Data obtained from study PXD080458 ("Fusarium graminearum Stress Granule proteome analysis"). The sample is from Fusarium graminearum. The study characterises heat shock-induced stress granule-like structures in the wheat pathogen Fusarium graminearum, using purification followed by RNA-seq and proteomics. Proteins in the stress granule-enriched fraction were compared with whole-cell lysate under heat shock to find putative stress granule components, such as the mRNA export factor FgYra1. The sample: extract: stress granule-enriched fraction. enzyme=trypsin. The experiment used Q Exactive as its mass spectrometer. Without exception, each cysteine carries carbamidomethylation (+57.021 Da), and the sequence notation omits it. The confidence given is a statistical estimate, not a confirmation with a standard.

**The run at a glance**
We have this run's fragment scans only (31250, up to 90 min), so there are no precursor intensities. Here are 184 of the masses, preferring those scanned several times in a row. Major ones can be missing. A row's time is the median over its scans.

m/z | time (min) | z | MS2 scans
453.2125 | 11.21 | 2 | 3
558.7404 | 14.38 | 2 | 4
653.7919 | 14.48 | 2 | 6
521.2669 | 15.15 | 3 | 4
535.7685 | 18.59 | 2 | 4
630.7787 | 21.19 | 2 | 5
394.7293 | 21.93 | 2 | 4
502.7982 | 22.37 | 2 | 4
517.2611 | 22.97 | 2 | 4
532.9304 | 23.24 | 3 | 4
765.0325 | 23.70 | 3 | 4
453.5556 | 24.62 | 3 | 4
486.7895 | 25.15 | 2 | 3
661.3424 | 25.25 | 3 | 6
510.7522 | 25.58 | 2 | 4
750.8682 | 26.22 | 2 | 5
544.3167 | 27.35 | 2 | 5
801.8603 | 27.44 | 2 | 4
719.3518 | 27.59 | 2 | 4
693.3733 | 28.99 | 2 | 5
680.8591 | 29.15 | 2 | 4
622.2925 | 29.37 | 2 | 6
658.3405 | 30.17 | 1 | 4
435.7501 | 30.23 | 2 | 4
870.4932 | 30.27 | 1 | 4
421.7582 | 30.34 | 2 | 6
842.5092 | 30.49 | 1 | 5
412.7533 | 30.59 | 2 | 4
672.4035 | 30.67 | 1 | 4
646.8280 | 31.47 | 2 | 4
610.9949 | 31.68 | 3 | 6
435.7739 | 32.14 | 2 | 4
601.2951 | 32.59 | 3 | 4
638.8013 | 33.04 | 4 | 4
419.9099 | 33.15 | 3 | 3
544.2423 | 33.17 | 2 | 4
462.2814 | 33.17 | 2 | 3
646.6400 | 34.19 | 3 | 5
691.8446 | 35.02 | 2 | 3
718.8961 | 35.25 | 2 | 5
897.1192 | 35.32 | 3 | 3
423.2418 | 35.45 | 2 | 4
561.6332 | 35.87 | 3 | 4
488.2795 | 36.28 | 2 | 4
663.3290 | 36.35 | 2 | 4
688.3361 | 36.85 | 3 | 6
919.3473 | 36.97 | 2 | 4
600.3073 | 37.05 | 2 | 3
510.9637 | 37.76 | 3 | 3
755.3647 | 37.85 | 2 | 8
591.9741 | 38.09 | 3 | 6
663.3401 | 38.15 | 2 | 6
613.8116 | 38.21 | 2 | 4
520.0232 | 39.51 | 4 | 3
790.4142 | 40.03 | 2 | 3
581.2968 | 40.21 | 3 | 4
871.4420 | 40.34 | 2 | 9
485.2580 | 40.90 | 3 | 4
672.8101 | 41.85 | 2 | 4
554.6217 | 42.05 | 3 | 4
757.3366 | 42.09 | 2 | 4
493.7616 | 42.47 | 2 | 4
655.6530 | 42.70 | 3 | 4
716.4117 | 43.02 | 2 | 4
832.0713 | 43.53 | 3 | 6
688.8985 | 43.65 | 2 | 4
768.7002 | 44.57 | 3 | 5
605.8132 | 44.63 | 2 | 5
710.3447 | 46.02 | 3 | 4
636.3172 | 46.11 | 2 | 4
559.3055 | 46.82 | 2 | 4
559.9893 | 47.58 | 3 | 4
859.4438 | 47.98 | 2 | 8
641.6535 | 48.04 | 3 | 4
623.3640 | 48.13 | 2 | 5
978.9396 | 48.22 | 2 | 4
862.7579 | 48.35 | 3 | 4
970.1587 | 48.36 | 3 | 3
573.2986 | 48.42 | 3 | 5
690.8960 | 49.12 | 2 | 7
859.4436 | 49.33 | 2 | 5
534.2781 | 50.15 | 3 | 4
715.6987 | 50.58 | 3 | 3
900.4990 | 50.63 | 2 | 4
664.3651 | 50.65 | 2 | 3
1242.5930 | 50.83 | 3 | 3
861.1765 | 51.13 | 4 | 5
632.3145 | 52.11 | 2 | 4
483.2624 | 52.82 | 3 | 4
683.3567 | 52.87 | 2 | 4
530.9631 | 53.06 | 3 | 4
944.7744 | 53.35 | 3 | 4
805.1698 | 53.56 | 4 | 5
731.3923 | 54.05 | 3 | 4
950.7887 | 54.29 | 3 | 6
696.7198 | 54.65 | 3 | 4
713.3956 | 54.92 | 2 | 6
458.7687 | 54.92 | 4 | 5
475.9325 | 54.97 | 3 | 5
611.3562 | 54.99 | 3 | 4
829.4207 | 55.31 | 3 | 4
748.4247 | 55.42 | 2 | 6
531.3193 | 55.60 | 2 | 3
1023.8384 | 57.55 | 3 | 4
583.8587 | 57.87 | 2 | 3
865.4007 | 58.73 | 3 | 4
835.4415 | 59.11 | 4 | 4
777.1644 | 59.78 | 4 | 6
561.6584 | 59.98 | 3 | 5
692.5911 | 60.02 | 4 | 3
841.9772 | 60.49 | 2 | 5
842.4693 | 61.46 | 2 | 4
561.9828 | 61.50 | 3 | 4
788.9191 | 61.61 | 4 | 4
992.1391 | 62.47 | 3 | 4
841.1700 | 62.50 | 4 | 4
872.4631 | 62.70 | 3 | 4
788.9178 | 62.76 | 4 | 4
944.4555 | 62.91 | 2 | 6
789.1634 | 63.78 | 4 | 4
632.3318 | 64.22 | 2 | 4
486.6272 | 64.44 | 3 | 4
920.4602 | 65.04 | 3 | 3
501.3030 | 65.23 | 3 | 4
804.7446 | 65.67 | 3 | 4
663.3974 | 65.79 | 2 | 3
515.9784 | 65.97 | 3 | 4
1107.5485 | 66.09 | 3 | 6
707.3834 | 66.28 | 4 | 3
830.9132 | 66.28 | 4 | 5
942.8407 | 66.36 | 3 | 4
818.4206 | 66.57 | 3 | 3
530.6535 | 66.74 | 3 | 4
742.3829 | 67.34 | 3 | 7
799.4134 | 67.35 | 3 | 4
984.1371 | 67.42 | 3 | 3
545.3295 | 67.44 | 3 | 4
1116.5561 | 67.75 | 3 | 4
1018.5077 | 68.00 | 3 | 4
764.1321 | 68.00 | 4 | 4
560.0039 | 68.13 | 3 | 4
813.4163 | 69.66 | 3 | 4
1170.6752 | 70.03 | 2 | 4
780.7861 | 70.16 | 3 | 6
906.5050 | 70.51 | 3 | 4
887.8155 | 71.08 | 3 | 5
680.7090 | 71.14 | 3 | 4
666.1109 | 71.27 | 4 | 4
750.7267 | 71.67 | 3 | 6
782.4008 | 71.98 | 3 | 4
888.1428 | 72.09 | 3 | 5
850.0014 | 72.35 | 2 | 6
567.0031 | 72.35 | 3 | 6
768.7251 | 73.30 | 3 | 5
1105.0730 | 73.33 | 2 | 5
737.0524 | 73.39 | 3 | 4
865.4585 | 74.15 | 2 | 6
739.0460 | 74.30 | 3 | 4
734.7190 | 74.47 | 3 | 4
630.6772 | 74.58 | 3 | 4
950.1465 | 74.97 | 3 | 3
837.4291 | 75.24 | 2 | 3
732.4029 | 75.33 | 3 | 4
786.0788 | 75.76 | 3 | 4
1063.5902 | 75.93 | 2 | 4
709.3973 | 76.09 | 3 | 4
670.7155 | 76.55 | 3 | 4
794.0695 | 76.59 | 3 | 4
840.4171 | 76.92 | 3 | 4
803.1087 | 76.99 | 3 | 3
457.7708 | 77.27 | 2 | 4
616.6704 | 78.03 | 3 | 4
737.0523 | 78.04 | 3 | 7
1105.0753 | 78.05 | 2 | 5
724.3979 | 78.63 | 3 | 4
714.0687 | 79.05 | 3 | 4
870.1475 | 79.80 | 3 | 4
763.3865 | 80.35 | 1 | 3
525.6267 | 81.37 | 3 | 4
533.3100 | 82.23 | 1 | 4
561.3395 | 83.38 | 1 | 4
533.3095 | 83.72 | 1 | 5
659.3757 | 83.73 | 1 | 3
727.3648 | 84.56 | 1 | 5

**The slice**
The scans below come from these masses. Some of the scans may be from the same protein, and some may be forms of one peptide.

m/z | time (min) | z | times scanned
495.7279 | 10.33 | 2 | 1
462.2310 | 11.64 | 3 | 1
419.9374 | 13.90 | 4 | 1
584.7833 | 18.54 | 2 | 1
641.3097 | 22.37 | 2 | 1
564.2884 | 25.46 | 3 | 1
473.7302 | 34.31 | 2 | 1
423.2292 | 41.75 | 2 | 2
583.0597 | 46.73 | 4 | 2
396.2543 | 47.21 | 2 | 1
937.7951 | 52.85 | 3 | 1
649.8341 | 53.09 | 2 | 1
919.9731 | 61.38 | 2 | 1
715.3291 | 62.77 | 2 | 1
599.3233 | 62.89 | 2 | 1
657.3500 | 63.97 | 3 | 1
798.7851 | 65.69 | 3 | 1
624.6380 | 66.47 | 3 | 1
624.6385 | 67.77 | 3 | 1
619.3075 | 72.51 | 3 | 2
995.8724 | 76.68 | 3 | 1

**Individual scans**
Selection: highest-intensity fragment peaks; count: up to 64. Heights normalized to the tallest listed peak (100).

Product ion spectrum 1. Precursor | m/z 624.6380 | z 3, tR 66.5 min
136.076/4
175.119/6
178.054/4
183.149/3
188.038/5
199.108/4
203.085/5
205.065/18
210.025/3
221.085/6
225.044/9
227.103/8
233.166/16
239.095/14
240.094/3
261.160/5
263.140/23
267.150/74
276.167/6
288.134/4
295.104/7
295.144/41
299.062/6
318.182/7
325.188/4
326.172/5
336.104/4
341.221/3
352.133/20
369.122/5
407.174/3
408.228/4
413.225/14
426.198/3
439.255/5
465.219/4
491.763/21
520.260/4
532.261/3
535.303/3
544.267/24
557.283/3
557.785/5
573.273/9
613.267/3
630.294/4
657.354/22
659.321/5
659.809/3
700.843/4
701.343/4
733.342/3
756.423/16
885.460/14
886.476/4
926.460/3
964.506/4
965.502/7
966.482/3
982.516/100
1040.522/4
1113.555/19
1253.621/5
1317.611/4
Best candidate: FFLFGM[Oxidation]MPEVIMHTR 99%
Ion assignments: 175.119 (y1); 276.167 (y2); 413.225 (y3); 544.267 (y4); 657.354 (y5); 756.423 (y6); 885.460 (y7); 982.516 (y8); 491.763 (y8++); 1113.555 (y9); 557.283 (y9++); 1317.611 (y11); 295.144 (b2); 408.228 (b3); 964.506 (y8-H2O); 1253.621 (y11-CH4SO); 267.150 (a2); 199.108 (internal-PE-CO); 205.065 (internal-GM[Oxidation]); 227.103 (internal-PE); 233.166 (internal-FL-CO); 261.160 (internal-FL); 318.182 (internal-LFG); 326.172 (internal-PEV); 336.104 (internal-GM[Oxidation]M); 352.133 (internal-FGM[Oxidation]); 439.255 (internal-PEVI); 465.219 (internal-LFGM[Oxidation])

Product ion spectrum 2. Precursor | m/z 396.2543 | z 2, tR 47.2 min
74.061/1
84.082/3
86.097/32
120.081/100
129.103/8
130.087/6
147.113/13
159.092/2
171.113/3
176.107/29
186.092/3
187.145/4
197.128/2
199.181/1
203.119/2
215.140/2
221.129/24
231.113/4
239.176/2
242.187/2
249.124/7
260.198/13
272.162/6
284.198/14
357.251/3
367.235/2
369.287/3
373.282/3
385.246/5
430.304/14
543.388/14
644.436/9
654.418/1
Best candidate: FTIGLIK 99%
Ion assignments: 147.113 (y1); 260.198 (y2); 373.282 (y3); 430.304 (y4); 543.388 (y5); 644.436 (y6); 249.124 (b2); 129.103 (y1-H2O); 130.087 (y1-NH3); 242.187 (y2-H2O); 231.113 (b2-H2O); 221.129 (a2); 171.113 (internal-IG); 187.145 (internal-TI-CO); 197.128 (internal-TI-H2O); 215.140 (internal-TI); 272.162 (internal-TIG); 284.198 (internal-IGL); 385.246 (internal-TIGL); 74.061 (imm. T); 84.082 (imm. K-NH3); 86.097 (imm. L/I); 120.081 (imm. F)

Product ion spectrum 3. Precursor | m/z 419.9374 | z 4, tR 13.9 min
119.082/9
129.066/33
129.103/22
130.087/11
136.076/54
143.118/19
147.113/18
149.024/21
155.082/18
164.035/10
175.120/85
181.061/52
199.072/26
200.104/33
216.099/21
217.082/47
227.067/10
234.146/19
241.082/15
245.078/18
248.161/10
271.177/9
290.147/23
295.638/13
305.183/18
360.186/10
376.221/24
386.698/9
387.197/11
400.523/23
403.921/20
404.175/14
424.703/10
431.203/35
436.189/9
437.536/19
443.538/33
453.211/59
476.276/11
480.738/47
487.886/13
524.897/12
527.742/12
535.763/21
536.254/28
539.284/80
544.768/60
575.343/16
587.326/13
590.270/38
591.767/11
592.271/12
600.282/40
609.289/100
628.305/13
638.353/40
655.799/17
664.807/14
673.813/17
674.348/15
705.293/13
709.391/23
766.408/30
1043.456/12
Best candidate: SQDEEQVRDHYDR 99%
Ion assignments: 175.120 (y1); 290.147 (y2); 453.211 (y3); 590.270 (y4); 295.638 (y4++); 705.293 (y5); 431.203 (y6++); 480.738 (y7++); 544.768 (y8++); 609.289 (y9++); 673.813 (y10++); 487.886 (y11+++); 216.099 (b2); 436.189 (y3-NH3); 535.763 (y8-H2O++); 536.254 (y8-NH3++); 600.282 (y9-H2O++); 664.807 (y10-H2O++); 199.072 (b2-NH3); 217.082 (internal-DE-CO); 227.067 (internal-DE-H2O); 245.078 (internal-DE); 136.076 (imm. Y)
Probable second peptide in the scan: AGAVYAASK, 2+, precursor 419.23. Ions: 129.066 (b2); 147.113 (y1); 200.104 (b3); 234.146 (y2); 305.183 (y3); 376.221 (y4); 539.284 (y5); 638.353 (y6); 709.391 (y7); 766.408 (y8)

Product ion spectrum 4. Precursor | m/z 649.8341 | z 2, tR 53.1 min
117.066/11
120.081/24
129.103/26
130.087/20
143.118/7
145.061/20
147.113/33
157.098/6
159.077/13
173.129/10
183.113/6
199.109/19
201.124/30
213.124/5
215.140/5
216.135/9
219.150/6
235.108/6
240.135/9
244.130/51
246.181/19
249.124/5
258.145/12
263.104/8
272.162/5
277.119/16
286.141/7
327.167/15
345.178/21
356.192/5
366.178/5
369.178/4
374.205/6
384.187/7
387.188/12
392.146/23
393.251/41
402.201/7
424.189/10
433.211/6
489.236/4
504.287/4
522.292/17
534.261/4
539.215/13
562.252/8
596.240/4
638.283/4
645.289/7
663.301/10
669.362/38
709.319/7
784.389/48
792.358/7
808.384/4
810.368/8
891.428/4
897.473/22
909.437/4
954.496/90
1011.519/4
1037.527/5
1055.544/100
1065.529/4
Best candidate: SGVTGLDFEFVK 99%
Ion assignments: 147.113 (y1); 246.181 (y2); 393.251 (y3); 522.292 (y4); 669.362 (y5); 784.389 (y6); 897.473 (y7); 954.496 (y8); 1055.544 (y9); 145.061 (b2); 244.130 (b3); 345.178 (b4); 402.201 (b5); 129.103 (y1-H2O); 130.087 (y1-NH3); 504.287 (y4-H2O); 1037.527 (y9-H2O); 327.167 (b4-H2O); 384.187 (b5-H2O); 117.066 (a2); 216.135 (a3); 374.205 (a5); 157.098 (internal-GV); 159.077 (internal-TG); 173.129 (internal-VT-CO); 183.113 (internal-VT-H2O); 201.124 (internal-VT); 235.108 (internal-DF-CO); 240.135 (internal-GVT-H2O); 249.124 (internal-FE-CO); 258.145 (internal-GVT); 263.104 (internal-DF); 272.162 (internal-TGL); 277.119 (internal-FE); 286.141 (internal-GLD); 387.188 (internal-TGLD); 392.146 (internal-DFE); 424.189 (internal-FEF); 433.211 (internal-GLDF); 539.215 (internal-DFEF); 120.081 (imm. F)

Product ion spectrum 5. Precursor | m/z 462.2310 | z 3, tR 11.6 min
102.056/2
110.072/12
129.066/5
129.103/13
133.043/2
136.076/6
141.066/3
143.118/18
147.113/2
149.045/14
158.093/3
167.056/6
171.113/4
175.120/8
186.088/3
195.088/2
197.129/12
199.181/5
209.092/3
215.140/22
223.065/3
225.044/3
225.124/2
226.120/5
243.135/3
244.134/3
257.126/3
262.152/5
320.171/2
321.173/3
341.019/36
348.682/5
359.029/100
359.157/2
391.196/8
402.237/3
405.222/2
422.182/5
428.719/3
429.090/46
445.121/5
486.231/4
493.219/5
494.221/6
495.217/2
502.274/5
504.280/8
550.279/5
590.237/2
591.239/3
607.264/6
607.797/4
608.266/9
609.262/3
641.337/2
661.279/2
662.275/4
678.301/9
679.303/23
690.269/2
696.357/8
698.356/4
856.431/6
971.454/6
Best candidate: AVDKDGTGHLSER 99%
Ion assignments: 175.120 (y1); 391.196 (y3); 504.280 (y4); 641.337 (y5); 321.173 (y5++); 698.356 (y6); 856.431 (y8); 428.719 (y8++); 971.454 (y9); 486.231 (y9++); 550.279 (y10++); 607.797 (y11++); 171.113 (b2); 158.093 (y1-NH3); 244.134 (y4-NH3++); 143.118 (a2); 102.056 (imm. E); 110.072 (imm. H)
Probable second peptide in the scan: EIANACSR, 2+, precursor 460.72. Ions: 243.135 (b2); 262.152 (y2); 422.182 (y3); 493.219 (y4); 607.264 (y5); 678.301 (y6)

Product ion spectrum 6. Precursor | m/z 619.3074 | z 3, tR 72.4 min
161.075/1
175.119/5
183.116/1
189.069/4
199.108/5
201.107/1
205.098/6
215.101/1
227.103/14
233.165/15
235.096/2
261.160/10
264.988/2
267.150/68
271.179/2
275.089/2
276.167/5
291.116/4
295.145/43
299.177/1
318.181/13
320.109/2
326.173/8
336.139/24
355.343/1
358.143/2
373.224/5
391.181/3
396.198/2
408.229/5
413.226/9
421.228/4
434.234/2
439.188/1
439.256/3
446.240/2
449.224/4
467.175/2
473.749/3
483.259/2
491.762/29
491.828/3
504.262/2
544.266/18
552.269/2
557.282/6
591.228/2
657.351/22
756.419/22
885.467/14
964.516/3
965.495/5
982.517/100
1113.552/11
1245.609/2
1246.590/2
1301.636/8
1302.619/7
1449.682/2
Against scan 1, the neutral mass is about 15.99 Da lighter. The peaks in common include scan 1's y4, y5, y6, y7, y8, y8++, y9 and y9++.
Best candidate: FFLFGMMPEVIMHTR 99%
Ion assignments: 175.119 (y1); 276.167 (y2); 413.226 (y3); 544.266 (y4); 657.351 (y5); 756.419 (y6); 885.467 (y7); 982.517 (y8); 491.762 (y8++); 1113.552 (y9); 557.282 (y9++); 295.145 (b2); 408.229 (b3); 396.198 (y3-NH3); 434.234 (y7-H2O++); 965.495 (y8-NH3); 267.150 (a2); 161.075 (internal-GM-CO); 189.069 (internal-GM); 199.108 (internal-PE-CO); 205.098 (internal-FG); 227.103 (internal-PE); 233.165 (internal-FL-CO); 261.160 (internal-FL); 318.181 (internal-LFG); 320.109 (internal-GMM); 326.173 (internal-PEV); 336.139 (internal-FGM); 358.143 (internal-MPE); 439.256 (internal-PEVI); 449.224 (internal-LFGM); 467.175 (internal-FGMM)

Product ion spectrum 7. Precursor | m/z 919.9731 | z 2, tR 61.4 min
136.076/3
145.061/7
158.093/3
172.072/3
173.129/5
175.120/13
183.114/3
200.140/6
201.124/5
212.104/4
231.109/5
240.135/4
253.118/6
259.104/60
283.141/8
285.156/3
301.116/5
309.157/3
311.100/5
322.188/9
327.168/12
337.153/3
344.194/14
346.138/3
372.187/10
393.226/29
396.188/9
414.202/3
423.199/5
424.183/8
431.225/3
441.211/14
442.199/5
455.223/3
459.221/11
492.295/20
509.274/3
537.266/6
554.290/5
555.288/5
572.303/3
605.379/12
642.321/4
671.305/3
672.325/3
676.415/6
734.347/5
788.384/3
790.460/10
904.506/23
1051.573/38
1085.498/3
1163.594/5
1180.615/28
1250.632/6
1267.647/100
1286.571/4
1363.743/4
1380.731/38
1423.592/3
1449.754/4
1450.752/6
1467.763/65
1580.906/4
Best candidate: SGNISLSEFNNALVAFR 99%
Ion assignments: 175.120 (y1); 322.188 (y2); 393.226 (y3); 492.295 (y4); 605.379 (y5); 676.415 (y6); 790.460 (y7); 904.506 (y8); 1051.573 (y9); 1180.615 (y10); 1267.647 (y11); 1380.731 (y12); 1467.763 (y13); 145.061 (b2); 259.104 (b3); 372.187 (b4); 459.221 (b5); 572.303 (b6); 788.384 (b8); 158.093 (y1-NH3); 1163.594 (y10-NH3); 1449.754 (y13-H2O); 441.211 (b5-H2O); 442.199 (b5-NH3); 554.290 (b6-H2O); 231.109 (a3); 344.194 (a4); 431.225 (a5); 172.072 (internal-GN); 173.129 (internal-IS-CO); 183.114 (internal-IS-H2O); 201.124 (internal-IS); 285.156 (internal-GNI); 1450.752 (y13-H2O M+1)

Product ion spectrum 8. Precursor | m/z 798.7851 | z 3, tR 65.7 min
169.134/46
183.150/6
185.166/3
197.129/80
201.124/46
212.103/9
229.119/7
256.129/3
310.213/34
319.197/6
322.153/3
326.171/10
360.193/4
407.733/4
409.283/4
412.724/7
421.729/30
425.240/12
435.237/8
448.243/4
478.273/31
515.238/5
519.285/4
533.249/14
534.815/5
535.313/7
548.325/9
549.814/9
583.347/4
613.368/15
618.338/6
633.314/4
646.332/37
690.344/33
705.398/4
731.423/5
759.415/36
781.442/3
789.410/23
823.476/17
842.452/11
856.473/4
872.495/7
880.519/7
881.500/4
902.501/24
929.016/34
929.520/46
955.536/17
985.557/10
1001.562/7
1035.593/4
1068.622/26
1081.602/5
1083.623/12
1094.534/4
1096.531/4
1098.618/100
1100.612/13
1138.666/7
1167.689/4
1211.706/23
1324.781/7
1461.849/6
Best candidate: DIPVIPNPSHIIPVLVGNAETAK 99%
Ion assignments: 319.197 (y3); 448.243 (y4); 519.285 (y5); 633.314 (y6); 690.344 (y7); 789.410 (y8); 902.501 (y9); 1001.562 (y10); 1098.618 (y11); 549.814 (y11++); 1211.706 (y12); 1324.781 (y13); 1461.849 (y14); 731.423 (y14++); 823.476 (y16++); 929.016 (y18++); 985.557 (y19++); 1083.623 (y21++); 229.119 (b2); 326.171 (b3); 425.240 (b4); 1081.602 (y11-NH3); 929.520 (b18-H2O++); 201.124 (a2); 169.134 (internal-PV-CO); 197.129 (internal-PV); 212.103 (internal-PN); 310.213 (internal-IPV); 322.153 (internal-PSH); 409.283 (internal-PVLV); 435.237 (internal-PSHI); 533.249 (internal-PNPSH); 646.332 (internal-PNPSHI)

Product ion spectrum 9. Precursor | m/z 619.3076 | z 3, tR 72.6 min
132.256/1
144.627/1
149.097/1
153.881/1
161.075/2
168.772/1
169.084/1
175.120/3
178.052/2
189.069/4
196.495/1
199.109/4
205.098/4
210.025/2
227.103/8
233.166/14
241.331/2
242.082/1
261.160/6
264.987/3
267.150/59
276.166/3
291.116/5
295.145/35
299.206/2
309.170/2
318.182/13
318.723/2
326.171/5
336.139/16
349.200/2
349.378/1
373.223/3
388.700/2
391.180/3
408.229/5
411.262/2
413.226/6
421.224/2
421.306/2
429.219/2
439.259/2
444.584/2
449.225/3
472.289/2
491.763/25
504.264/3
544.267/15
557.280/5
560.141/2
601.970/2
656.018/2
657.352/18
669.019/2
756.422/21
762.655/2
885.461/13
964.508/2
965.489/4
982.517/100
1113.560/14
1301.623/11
Same precursor as scan 6 and at about the same time. Recurring here: scan 6's y4, y5, y6, y7, y8, y8++, y9 and y9++.
Best candidate: FFLFGMMPEVIMHTR 99%
Ion assignments: 175.120 (y1); 276.166 (y2); 413.226 (y3); 544.267 (y4); 657.352 (y5); 756.422 (y6); 885.461 (y7); 982.517 (y8); 491.763 (y8++); 1113.560 (y9); 557.280 (y9++); 1301.623 (y11); 295.145 (b2); 408.229 (b3); 964.508 (y8-H2O); 965.489 (y8-NH3); 267.150 (a2); 161.075 (internal-GM-CO); 189.069 (internal-GM); 199.109 (internal-PE-CO); 205.098 (internal-FG); 227.103 (internal-PE); 233.166 (internal-FL-CO); 261.160 (internal-FL); 318.182 (internal-LFG); 326.171 (internal-PEV); 336.139 (internal-FGM); 439.259 (internal-PEVI); 449.225 (internal-LFGM)

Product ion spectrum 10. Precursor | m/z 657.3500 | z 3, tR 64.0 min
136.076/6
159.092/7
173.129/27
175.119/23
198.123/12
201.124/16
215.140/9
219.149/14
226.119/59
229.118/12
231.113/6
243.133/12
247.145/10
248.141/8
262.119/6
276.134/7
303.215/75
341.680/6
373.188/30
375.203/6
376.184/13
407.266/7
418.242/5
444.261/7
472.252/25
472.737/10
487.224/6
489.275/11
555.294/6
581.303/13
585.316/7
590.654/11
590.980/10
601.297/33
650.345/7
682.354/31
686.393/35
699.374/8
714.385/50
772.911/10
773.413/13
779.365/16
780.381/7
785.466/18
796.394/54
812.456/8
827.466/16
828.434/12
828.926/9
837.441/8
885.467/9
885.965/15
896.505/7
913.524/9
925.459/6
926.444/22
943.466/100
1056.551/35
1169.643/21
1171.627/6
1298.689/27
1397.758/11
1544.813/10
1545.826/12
Best candidate: LSPQFVELIFNTYDKR 99%
Ion assignments: 175.119 (y1); 303.215 (y2); 418.242 (y3); 581.303 (y4); 682.354 (y5); 341.680 (y5++); 796.394 (y6); 943.466 (y7); 1056.551 (y8); 1169.643 (y9); 585.316 (y9++); 1298.689 (y10); 1397.758 (y11); 699.374 (y11++); 1544.813 (y12); 772.911 (y12++); 885.467 (y14++); 201.124 (b2); 779.365 (y6-NH3); 925.459 (y7-H2O); 926.444 (y7-NH3); 828.434 (y13-NH3++); 555.294 (b5-H2O); 173.129 (a2); 198.123 (internal-PQ-CO); 215.140 (internal-EL-CO); 219.149 (internal-FV-CO); 226.119 (internal-PQ); 229.118 (internal-VE); 243.133 (internal-EL); 247.145 (internal-FV); 248.141 (internal-QF-CO); 262.119 (internal-FN); 276.134 (internal-QF); 373.188 (internal-PQF); 375.203 (internal-QFV); 489.275 (internal-FVEL); 601.297 (internal-PQFVE); 714.385 (internal-PQFVEL); 136.076 (imm. Y); 773.413 (y12++ M+1); 885.965 (y14++ M+1); 1545.826 (y12 M+1)

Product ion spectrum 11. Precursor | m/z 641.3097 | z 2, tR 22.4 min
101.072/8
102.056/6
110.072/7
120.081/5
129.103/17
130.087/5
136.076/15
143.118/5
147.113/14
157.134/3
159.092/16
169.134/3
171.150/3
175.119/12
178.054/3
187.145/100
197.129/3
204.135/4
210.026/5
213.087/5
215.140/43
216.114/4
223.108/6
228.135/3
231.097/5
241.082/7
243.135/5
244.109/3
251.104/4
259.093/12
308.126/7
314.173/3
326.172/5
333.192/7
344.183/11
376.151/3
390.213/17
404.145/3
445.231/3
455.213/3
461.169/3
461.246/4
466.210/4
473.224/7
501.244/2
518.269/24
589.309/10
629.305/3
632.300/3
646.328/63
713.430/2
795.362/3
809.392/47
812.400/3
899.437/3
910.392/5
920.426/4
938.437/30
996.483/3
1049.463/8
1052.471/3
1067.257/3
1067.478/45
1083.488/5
Best candidate: TLEEYGAGAGGTR 99%
Ion assignments: 175.119 (y1); 333.192 (y3); 390.213 (y4); 461.246 (y5); 518.269 (y6); 589.309 (y7); 646.328 (y8); 809.392 (y9); 938.437 (y10); 1067.478 (y11); 215.140 (b2); 344.183 (b3); 473.224 (b4); 501.244 (y6-NH3); 629.305 (y8-NH3); 920.426 (y10-H2O); 1049.463 (y11-H2O); 197.129 (b2-H2O); 326.172 (b3-H2O); 455.213 (b4-H2O); 187.145 (a2); 445.231 (a4); 632.300 (prec-H2O++); 231.097 (internal-EE-CO); 241.082 (internal-EE-H2O); 243.135 (internal-LE); 259.093 (internal-EE); 102.056 (imm. E); 136.076 (imm. Y)

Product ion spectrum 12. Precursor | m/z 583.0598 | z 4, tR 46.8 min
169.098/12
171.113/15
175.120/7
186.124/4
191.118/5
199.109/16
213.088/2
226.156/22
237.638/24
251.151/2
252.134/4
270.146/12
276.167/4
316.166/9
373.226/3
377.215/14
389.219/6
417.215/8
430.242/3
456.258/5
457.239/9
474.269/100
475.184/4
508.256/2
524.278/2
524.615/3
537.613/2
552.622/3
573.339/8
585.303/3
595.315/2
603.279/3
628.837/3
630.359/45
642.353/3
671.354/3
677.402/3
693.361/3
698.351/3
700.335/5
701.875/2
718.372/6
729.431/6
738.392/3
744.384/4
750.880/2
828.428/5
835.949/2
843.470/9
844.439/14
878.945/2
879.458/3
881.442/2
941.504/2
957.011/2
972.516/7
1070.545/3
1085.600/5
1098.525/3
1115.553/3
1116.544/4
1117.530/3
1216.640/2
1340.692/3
Best candidate: TPAFPKPDFDKLENVGVPTTR 99%
Ion assignments: 175.120 (y1); 276.167 (y2); 377.215 (y3); 474.269 (y4); 237.638 (y4++); 573.339 (y5); 630.359 (y6); 729.431 (y7); 843.470 (y8); 972.516 (y9); 1085.600 (y10); 738.392 (y13++); 844.439 (y15++); 957.011 (y17++); 199.109 (b2); 270.146 (b3); 417.215 (b4); 1116.544 (b10); 878.945 (b16++); 456.258 (y4-H2O); 457.239 (y4-NH3); 252.134 (b3-H2O); 1098.525 (b10-H2O); 1340.692 (b12-NH3); 171.113 (a2); 389.219 (a4); 169.098 (internal-PA); 213.088 (internal-PD); 226.156 (internal-PK); 316.166 (internal-PAF); 373.226 (internal-FPK); 475.184 (internal-PDFD); 585.303 (internal-PKPDF); 603.279 (internal-PDFDK); 700.335 (internal-PKPDFD)

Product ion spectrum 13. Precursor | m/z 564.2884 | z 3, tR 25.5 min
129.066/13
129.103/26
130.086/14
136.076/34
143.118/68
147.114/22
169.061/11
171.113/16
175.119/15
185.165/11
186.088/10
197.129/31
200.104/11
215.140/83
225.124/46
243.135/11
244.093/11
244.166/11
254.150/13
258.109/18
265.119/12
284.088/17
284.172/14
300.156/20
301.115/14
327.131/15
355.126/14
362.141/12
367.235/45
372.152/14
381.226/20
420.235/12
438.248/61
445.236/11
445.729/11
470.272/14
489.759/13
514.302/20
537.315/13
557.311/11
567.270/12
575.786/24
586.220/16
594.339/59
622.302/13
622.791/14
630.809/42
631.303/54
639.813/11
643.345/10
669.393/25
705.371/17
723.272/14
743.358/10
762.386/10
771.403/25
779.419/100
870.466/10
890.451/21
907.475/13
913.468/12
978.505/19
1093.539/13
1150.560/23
Best candidate: ELGIQGDAQGQGVGPHK 99%
Ion assignments: 147.114 (y1); 284.172 (y2); 381.226 (y3); 438.248 (y4); 537.315 (y5); 594.339 (y6); 779.419 (y8); 907.475 (y9); 978.505 (y10); 489.759 (y10++); 1093.539 (y11); 1150.560 (y12); 575.786 (y12++); 639.813 (y13++); 243.135 (b2); 300.156 (b3); 129.103 (y1-H2O); 130.086 (y1-NH3); 420.235 (y4-H2O); 705.371 (y7-NH3); 762.386 (y8-NH3); 890.451 (y9-NH3); 445.729 (y9-NH3++); 567.270 (y12-NH3++); 630.809 (y13-H2O++); 631.303 (y13-NH3++); 225.124 (b2-H2O); 215.140 (a2); 143.118 (internal-LG-CO); 171.113 (internal-LG); 186.088 (internal-QG); 200.104 (internal-AQ); 244.093 (internal-GDA); 254.150 (internal-VGP); 301.115 (internal-QGD); 372.152 (internal-QGDA)

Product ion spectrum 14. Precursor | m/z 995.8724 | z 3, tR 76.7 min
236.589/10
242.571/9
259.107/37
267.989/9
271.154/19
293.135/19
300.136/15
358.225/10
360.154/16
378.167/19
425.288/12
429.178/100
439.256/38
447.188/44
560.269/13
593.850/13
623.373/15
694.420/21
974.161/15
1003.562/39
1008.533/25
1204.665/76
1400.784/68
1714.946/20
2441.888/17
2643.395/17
Best candidate: [Acetyl]-SFTSIPILDLAAAQDPATKPQFLTELR 60%
Ion assignments: 1003.562 (y8); 1400.784 (y12); 1204.665 (y22++); 378.167 (b3); 259.107 (b2-H2O); 360.154 (b3-H2O); 447.188 (b4-H2O); 560.269 (b5-H2O); 439.256 (internal-PILD)

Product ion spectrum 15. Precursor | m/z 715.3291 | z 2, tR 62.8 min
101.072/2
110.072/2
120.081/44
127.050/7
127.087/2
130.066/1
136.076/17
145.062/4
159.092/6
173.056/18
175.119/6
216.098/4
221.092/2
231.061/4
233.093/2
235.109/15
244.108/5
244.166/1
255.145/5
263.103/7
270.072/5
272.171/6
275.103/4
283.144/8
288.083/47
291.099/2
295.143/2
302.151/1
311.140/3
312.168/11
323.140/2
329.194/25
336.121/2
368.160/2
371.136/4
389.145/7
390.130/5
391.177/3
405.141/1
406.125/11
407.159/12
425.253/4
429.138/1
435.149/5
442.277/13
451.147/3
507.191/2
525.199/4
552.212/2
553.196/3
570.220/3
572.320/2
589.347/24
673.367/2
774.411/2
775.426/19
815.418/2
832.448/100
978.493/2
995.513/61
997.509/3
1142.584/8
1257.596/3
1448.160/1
Best candidate: GDDFYGWFLGPR 99%
Ion assignments: 175.119 (y1); 272.171 (y2); 329.194 (y3); 442.277 (y4); 589.347 (y5); 775.426 (y6); 832.448 (y7); 995.513 (y8); 1142.584 (y9); 1257.596 (y10); 173.056 (b2); 288.083 (b3); 435.149 (b4); 255.145 (y2-NH3); 312.168 (y3-NH3); 425.253 (y4-NH3); 572.320 (y5-NH3); 815.418 (y7-NH3); 978.493 (y8-NH3); 270.072 (b3-H2O); 145.062 (a2); 407.159 (a4); 221.092 (internal-YG); 231.061 (internal-DD); 235.109 (internal-DF-CO); 244.108 (internal-GW); 263.103 (internal-DF); 283.144 (internal-FY-CO); 311.140 (internal-FY); 368.160 (internal-FYG); 391.177 (internal-GWF); 120.081 (imm. F); 136.076 (imm. Y); 159.092 (imm. W)

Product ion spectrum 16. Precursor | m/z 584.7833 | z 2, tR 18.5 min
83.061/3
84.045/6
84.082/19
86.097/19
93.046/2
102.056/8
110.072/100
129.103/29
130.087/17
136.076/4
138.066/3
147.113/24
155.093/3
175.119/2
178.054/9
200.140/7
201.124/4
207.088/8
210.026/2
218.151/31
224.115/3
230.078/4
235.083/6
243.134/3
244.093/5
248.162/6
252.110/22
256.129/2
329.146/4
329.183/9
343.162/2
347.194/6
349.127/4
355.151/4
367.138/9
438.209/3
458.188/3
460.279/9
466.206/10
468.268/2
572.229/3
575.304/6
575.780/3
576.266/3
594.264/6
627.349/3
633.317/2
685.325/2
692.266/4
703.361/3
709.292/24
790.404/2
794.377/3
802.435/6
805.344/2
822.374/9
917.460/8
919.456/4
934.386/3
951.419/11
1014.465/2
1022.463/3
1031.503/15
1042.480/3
Best candidate: HNDVQDLEAK 99%
Ion assignments: 147.113 (y1); 218.151 (y2); 347.194 (y3); 460.279 (y4); 575.304 (y5); 703.361 (y6); 802.435 (y7); 917.460 (y8); 1031.503 (y9); 252.110 (b2); 367.138 (b3); 466.206 (b4); 594.264 (b5); 709.292 (b6); 355.151 (b6++); 822.374 (b7); 951.419 (b8); 1022.463 (b9); 129.103 (y1-H2O); 130.087 (y1-NH3); 200.140 (y2-H2O); 201.124 (y2-NH3); 329.183 (y3-H2O); 235.083 (b2-NH3); 349.127 (b3-H2O); 692.266 (b6-NH3); 805.344 (b7-NH3); 934.386 (b8-NH3); 224.115 (a2); 438.209 (a4); 794.377 (a7); 575.780 (prec-H2O++); 576.266 (prec-NH3++); 230.078 (internal-ND); 243.134 (internal-LE); 244.093 (internal-QD); 329.146 (internal-NDV); 343.162 (internal-DVQ); 458.188 (internal-DVQD); 84.045 (imm. E-H2O); 84.082 (imm. K-NH3); 86.097 (imm. L/I); 102.056 (imm. E); 110.072 (imm. H)

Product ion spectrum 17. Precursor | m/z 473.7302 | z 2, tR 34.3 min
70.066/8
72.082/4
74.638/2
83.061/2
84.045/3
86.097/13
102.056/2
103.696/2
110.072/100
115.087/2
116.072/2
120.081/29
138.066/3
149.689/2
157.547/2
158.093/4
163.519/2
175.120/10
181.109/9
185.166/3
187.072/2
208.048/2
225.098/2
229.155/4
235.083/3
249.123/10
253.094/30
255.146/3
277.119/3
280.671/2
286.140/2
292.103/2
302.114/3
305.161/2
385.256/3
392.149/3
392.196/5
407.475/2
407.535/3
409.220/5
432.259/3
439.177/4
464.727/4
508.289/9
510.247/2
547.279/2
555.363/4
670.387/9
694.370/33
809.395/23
Best candidate: HDWVSFR 99%
Ion assignments: 175.120 (y1); 409.220 (y3); 508.289 (y4); 694.370 (y5); 809.395 (y6); 253.094 (b2); 439.177 (b3); 158.093 (y1-NH3); 305.161 (y2-NH3); 392.196 (y3-NH3); 235.083 (b2-H2O); 225.098 (a2); 464.727 (prec-H2O++); 302.114 (internal-DW); 72.082 (imm. V); 110.072 (imm. H); 120.081 (imm. F)

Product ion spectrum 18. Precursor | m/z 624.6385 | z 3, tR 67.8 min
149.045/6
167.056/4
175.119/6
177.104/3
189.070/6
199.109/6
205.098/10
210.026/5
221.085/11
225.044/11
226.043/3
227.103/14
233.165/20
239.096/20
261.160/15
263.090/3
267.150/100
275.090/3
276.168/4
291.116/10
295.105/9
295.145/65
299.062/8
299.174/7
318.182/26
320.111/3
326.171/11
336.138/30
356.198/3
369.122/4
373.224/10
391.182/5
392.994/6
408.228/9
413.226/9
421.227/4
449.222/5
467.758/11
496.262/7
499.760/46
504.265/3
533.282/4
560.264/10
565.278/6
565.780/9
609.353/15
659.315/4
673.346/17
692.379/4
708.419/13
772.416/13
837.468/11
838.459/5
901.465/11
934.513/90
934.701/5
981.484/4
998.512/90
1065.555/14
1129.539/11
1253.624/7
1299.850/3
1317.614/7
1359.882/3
The same precursor as scan 1. A modification may sit on another residue here, which would move the fragments between the two sites. Shared peaks include that scan's b2, b3, y1, y2, y3 and y11.
Best candidate: FFLFGMMPEVIM[Oxidation]HTR 99%
Ion assignments: 175.119 (y1); 276.168 (y2); 413.226 (y3); 560.264 (y4); 673.346 (y5); 772.416 (y6); 901.465 (y7); 998.512 (y8); 499.760 (y8++); 1129.539 (y9); 565.278 (y9++); 1317.614 (y11); 659.315 (y11++); 295.145 (b2); 408.228 (b3); 496.262 (y4-CH4SO); 708.419 (y6-CH4SO); 934.513 (y8-CH4SO); 981.484 (y8-NH3); 467.758 (y8-CH4SO++); 1065.555 (y9-CH4SO); 533.282 (y9-CH4SO++); 267.150 (a2); 177.104 (internal-FG-CO); 189.070 (internal-GM); 199.109 (internal-PE-CO); 205.098 (internal-FG); 227.103 (internal-PE); 233.165 (internal-FL-CO); 261.160 (internal-FL); 263.090 (internal-MM); 318.182 (internal-LFG); 320.111 (internal-GMM); 326.171 (internal-PEV); 336.138 (internal-FGM); 449.222 (internal-LFGM)

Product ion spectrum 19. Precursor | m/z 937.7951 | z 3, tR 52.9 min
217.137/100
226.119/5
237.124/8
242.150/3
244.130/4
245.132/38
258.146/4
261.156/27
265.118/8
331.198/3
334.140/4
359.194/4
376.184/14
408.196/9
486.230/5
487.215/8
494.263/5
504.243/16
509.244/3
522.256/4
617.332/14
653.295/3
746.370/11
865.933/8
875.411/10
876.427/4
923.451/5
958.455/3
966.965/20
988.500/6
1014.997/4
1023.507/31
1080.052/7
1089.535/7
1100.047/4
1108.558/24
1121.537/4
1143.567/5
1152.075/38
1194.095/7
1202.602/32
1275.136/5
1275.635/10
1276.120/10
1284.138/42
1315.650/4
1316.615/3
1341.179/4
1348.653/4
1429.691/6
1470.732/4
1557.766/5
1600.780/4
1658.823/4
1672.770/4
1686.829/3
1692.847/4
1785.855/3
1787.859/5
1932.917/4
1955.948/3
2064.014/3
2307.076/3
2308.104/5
Best candidate: MIYTSGIISDINREETLEELQDNK 99%
Ion assignments: 261.156 (y2); 376.184 (y3); 504.243 (y4); 617.332 (y5); 746.370 (y6); 875.411 (y7); 988.500 (y8); 1089.535 (y9); 865.933 (y14++); 923.451 (y15++); 1932.917 (y16); 966.965 (y16++); 1023.507 (y17++); 1080.052 (y18++); 1108.558 (y19++); 1152.075 (y20++); 1202.602 (y21++); 1284.138 (y22++); 245.132 (b2); 408.196 (b3); 509.244 (b4); 653.295 (b6); 1276.120 (b22++); 244.130 (y2-NH3); 486.230 (y4-H2O); 487.215 (y4-NH3); 958.455 (y16-NH3++); 1014.997 (y17-NH3++); 1100.047 (y19-NH3++); 1143.567 (y20-NH3++); 1194.095 (y21-NH3++); 1275.136 (y22-H2O++); 217.137 (a2); 237.124 (internal-YT-CO); 242.150 (internal-LQ); 258.146 (internal-SGI); 265.118 (internal-YT); 359.194 (internal-TSGI); 1275.635 (y22-H2O++ M+1)

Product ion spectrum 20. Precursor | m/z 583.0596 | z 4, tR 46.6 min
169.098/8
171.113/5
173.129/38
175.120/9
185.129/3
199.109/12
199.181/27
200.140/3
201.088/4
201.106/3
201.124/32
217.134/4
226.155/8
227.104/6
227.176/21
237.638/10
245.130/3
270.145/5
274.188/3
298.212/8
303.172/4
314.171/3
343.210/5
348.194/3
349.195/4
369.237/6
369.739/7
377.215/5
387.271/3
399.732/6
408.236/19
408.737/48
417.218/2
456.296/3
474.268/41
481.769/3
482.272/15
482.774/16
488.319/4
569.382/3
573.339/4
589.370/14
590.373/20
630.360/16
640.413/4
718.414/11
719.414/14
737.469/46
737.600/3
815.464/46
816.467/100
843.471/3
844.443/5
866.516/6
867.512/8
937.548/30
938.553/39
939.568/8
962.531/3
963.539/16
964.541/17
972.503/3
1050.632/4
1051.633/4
Same precursor as scan 12 and at about the same time. Shared peaks include that scan's y3, y4, y4++, y5, y6, y8, y9 and y15++.
Best candidate: TPAFPKPDFDKLENVGVPTTR 90%
Ion assignments: 175.120 (y1); 377.215 (y3); 474.268 (y4); 237.638 (y4++); 573.339 (y5); 630.360 (y6); 843.471 (y8); 972.503 (y9); 844.443 (y15++); 199.109 (b2); 270.145 (b3); 417.218 (b4); 171.113 (a2)

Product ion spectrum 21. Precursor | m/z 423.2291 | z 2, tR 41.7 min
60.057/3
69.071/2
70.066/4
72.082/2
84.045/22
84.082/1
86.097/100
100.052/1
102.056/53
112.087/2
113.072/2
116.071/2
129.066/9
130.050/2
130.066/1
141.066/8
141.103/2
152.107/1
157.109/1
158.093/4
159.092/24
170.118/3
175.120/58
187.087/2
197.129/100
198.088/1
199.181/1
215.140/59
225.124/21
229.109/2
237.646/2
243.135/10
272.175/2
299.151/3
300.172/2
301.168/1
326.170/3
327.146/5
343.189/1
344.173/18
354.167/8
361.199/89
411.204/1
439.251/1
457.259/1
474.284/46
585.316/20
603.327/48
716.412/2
Best candidate: unknown

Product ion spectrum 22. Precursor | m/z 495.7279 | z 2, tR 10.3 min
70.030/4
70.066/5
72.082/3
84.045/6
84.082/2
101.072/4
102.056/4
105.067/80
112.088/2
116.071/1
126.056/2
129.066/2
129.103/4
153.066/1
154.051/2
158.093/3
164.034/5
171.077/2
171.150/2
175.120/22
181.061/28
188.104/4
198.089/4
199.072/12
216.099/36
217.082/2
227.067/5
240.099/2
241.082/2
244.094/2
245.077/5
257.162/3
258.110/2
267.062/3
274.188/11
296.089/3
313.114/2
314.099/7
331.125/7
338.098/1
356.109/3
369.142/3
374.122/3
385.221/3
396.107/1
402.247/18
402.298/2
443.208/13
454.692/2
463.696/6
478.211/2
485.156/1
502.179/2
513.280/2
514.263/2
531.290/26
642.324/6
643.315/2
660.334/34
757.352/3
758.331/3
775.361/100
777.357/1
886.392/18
Best candidate: SQDEEQVR 99%
Ion assignments: 175.120 (y1); 274.188 (y2); 402.247 (y3); 531.290 (y4); 660.334 (y5); 775.361 (y6); 216.099 (b2); 331.125 (b3); 158.093 (y1-NH3); 257.162 (y2-NH3); 385.221 (y3-NH3); 513.280 (y4-H2O); 514.263 (y4-NH3); 642.324 (y5-H2O); 757.352 (y6-H2O); 758.331 (y6-NH3); 886.392 (y7-NH3); 443.208 (y7-H2O++); 198.089 (b2-H2O); 199.072 (b2-NH3); 313.114 (b3-H2O); 314.099 (b3-NH3); 188.104 (a2); 217.082 (internal-DE-CO); 227.067 (internal-DE-H2O); 240.099 (internal-EQ-H2O); 244.094 (internal-QD); 245.077 (internal-DE); 258.110 (internal-EQ); 356.109 (internal-DEE-H2O); 374.122 (internal-DEE); 502.179 (internal-QDEE); 72.082 (imm. V); 84.045 (imm. E-H2O); 101.072 (imm. Q); 102.056 (imm. E); 112.088 (imm. R-NH3)

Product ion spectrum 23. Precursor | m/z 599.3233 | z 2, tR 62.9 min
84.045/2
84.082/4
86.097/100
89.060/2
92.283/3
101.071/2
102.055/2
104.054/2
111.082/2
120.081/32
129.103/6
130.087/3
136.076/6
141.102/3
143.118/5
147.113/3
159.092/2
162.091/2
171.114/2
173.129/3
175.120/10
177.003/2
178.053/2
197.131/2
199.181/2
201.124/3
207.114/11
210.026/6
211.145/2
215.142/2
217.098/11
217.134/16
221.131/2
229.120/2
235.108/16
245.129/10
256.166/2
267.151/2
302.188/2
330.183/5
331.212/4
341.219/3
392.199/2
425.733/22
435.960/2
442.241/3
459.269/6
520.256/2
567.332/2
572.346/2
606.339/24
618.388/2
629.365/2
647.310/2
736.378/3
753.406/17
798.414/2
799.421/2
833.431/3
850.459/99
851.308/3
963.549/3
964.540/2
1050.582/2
Best candidate: FSIPFFQGVR 99%
Ion assignments: 175.120 (y1); 331.212 (y3); 459.269 (y4); 606.339 (y5); 753.406 (y6); 850.459 (y7); 425.733 (y7++); 963.549 (y8); 1050.582 (y9); 235.108 (b2); 442.241 (y4-NH3); 736.378 (y6-NH3); 833.431 (y7-NH3); 217.098 (b2-H2O); 330.183 (b3-H2O); 207.114 (a2); 173.129 (internal-SI-CO); 201.124 (internal-SI); 211.145 (internal-IP); 217.134 (internal-PF-CO); 245.129 (internal-PF); 392.199 (internal-PFF); 520.256 (internal-PFFQ); 84.045 (imm. Q-NH3); 86.097 (imm. L/I); 101.071 (imm. Q); 120.081 (imm. F)

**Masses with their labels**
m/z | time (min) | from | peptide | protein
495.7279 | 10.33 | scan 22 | SQDEEQVR | MT2 (or a close relative)
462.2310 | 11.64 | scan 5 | AVDKDGTGHLSER | EF-hand domain-containing protein (A0A2H3FUW1)
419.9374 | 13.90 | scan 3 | SQDEEQVRDHYDR | MT2
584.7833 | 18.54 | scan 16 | HNDVQDLEAK | 5-aminolevulinate synthase (A0A2H3HPZ1)
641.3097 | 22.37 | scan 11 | TLEEYGAGAGGTR | 5-aminolevulinate synthase (A0A2H3HPZ1)
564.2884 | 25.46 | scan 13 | ELGIQGDAQGQGVGPHK | Fe2OG dioxygenase domain-containing protein (A0A4U9FJW9)
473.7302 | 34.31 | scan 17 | HDWVSFR | MT2
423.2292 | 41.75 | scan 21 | unassigned | -
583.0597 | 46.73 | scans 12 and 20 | TPAFPKPDFDKLENVGVPTTR | MT2
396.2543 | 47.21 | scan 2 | FTIGLIK | MT2
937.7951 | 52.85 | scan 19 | MIYTSGIISDINREETLEELQDNK | MT2
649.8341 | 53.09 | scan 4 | SGVTGLDFEFVK | MT2
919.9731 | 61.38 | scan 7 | SGNISLSEFNNALVAFR | EF-hand domain-containing protein (A0A2H3FUW1)
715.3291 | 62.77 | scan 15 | GDDFYGWFLGPR | MT2
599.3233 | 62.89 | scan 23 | FSIPFFQGVR | Fe2OG dioxygenase domain-containing protein (A0A4U9FJW9)
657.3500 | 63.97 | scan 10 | LSPQFVELIFNTYDKR | EF-hand domain-containing protein (A0A2H3FUW1)
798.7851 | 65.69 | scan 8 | DIPVIPNPSHIIPVLVGNAETAK | 5-aminolevulinate synthase (A0A2H3HPZ1)
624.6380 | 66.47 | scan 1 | FFLFGM[Oxidation]MPEVIMHTR | MT2
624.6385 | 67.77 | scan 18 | FFLFGMMPEVIM[Oxidation]HTR | MT2
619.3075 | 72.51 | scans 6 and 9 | FFLFGMMPEVIMHTR | MT2
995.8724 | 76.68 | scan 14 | [Acetyl]-SFTSIPILDLAAAQDPATKPQFLTELR (uncertain) | Fe2OG dioxygenase domain-containing protein (A0A4U9FJW9), if the peptide is right

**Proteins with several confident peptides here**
- Scans 1, 2, 3, 4, 6, 9, 12, 15, 17, 18, 19, 20 and 22: 9 peptides of Sphingolipid C9-methyltransferase 2 (MT2, I1RNL0, Gibberella zeae). These scans cover residues 5-37 and 169-246 of its 521 residues. 1 of the peptides could also come from a close relative.
- Scans 5, 7 and 10: 3 peptides of EF-hand domain-containing protein (FUG_LOCUS431820, A0A2H3FUW1, Gibberella zeae). These scans cover residues 128-140, 201-217 and 220-235 of its 286 residues.
- Scans 8, 11 and 16: 3 peptides of 5-aminolevulinate synthase (FUG_LOCUS122101, A0A2H3HPZ1, Gibberella zeae). These scans cover residues 208-220, 297-306 and 468-490 of its 619 residues.
- Scans 13 and 23: 2 peptides of Fe2OG dioxygenase domain-containing protein (FUG_LOCUS258007, A0A4U9FJW9, Gibberella zeae). These scans cover residues 188-204 and 274-283 of its 389 residues. Scan 14 may belong here too.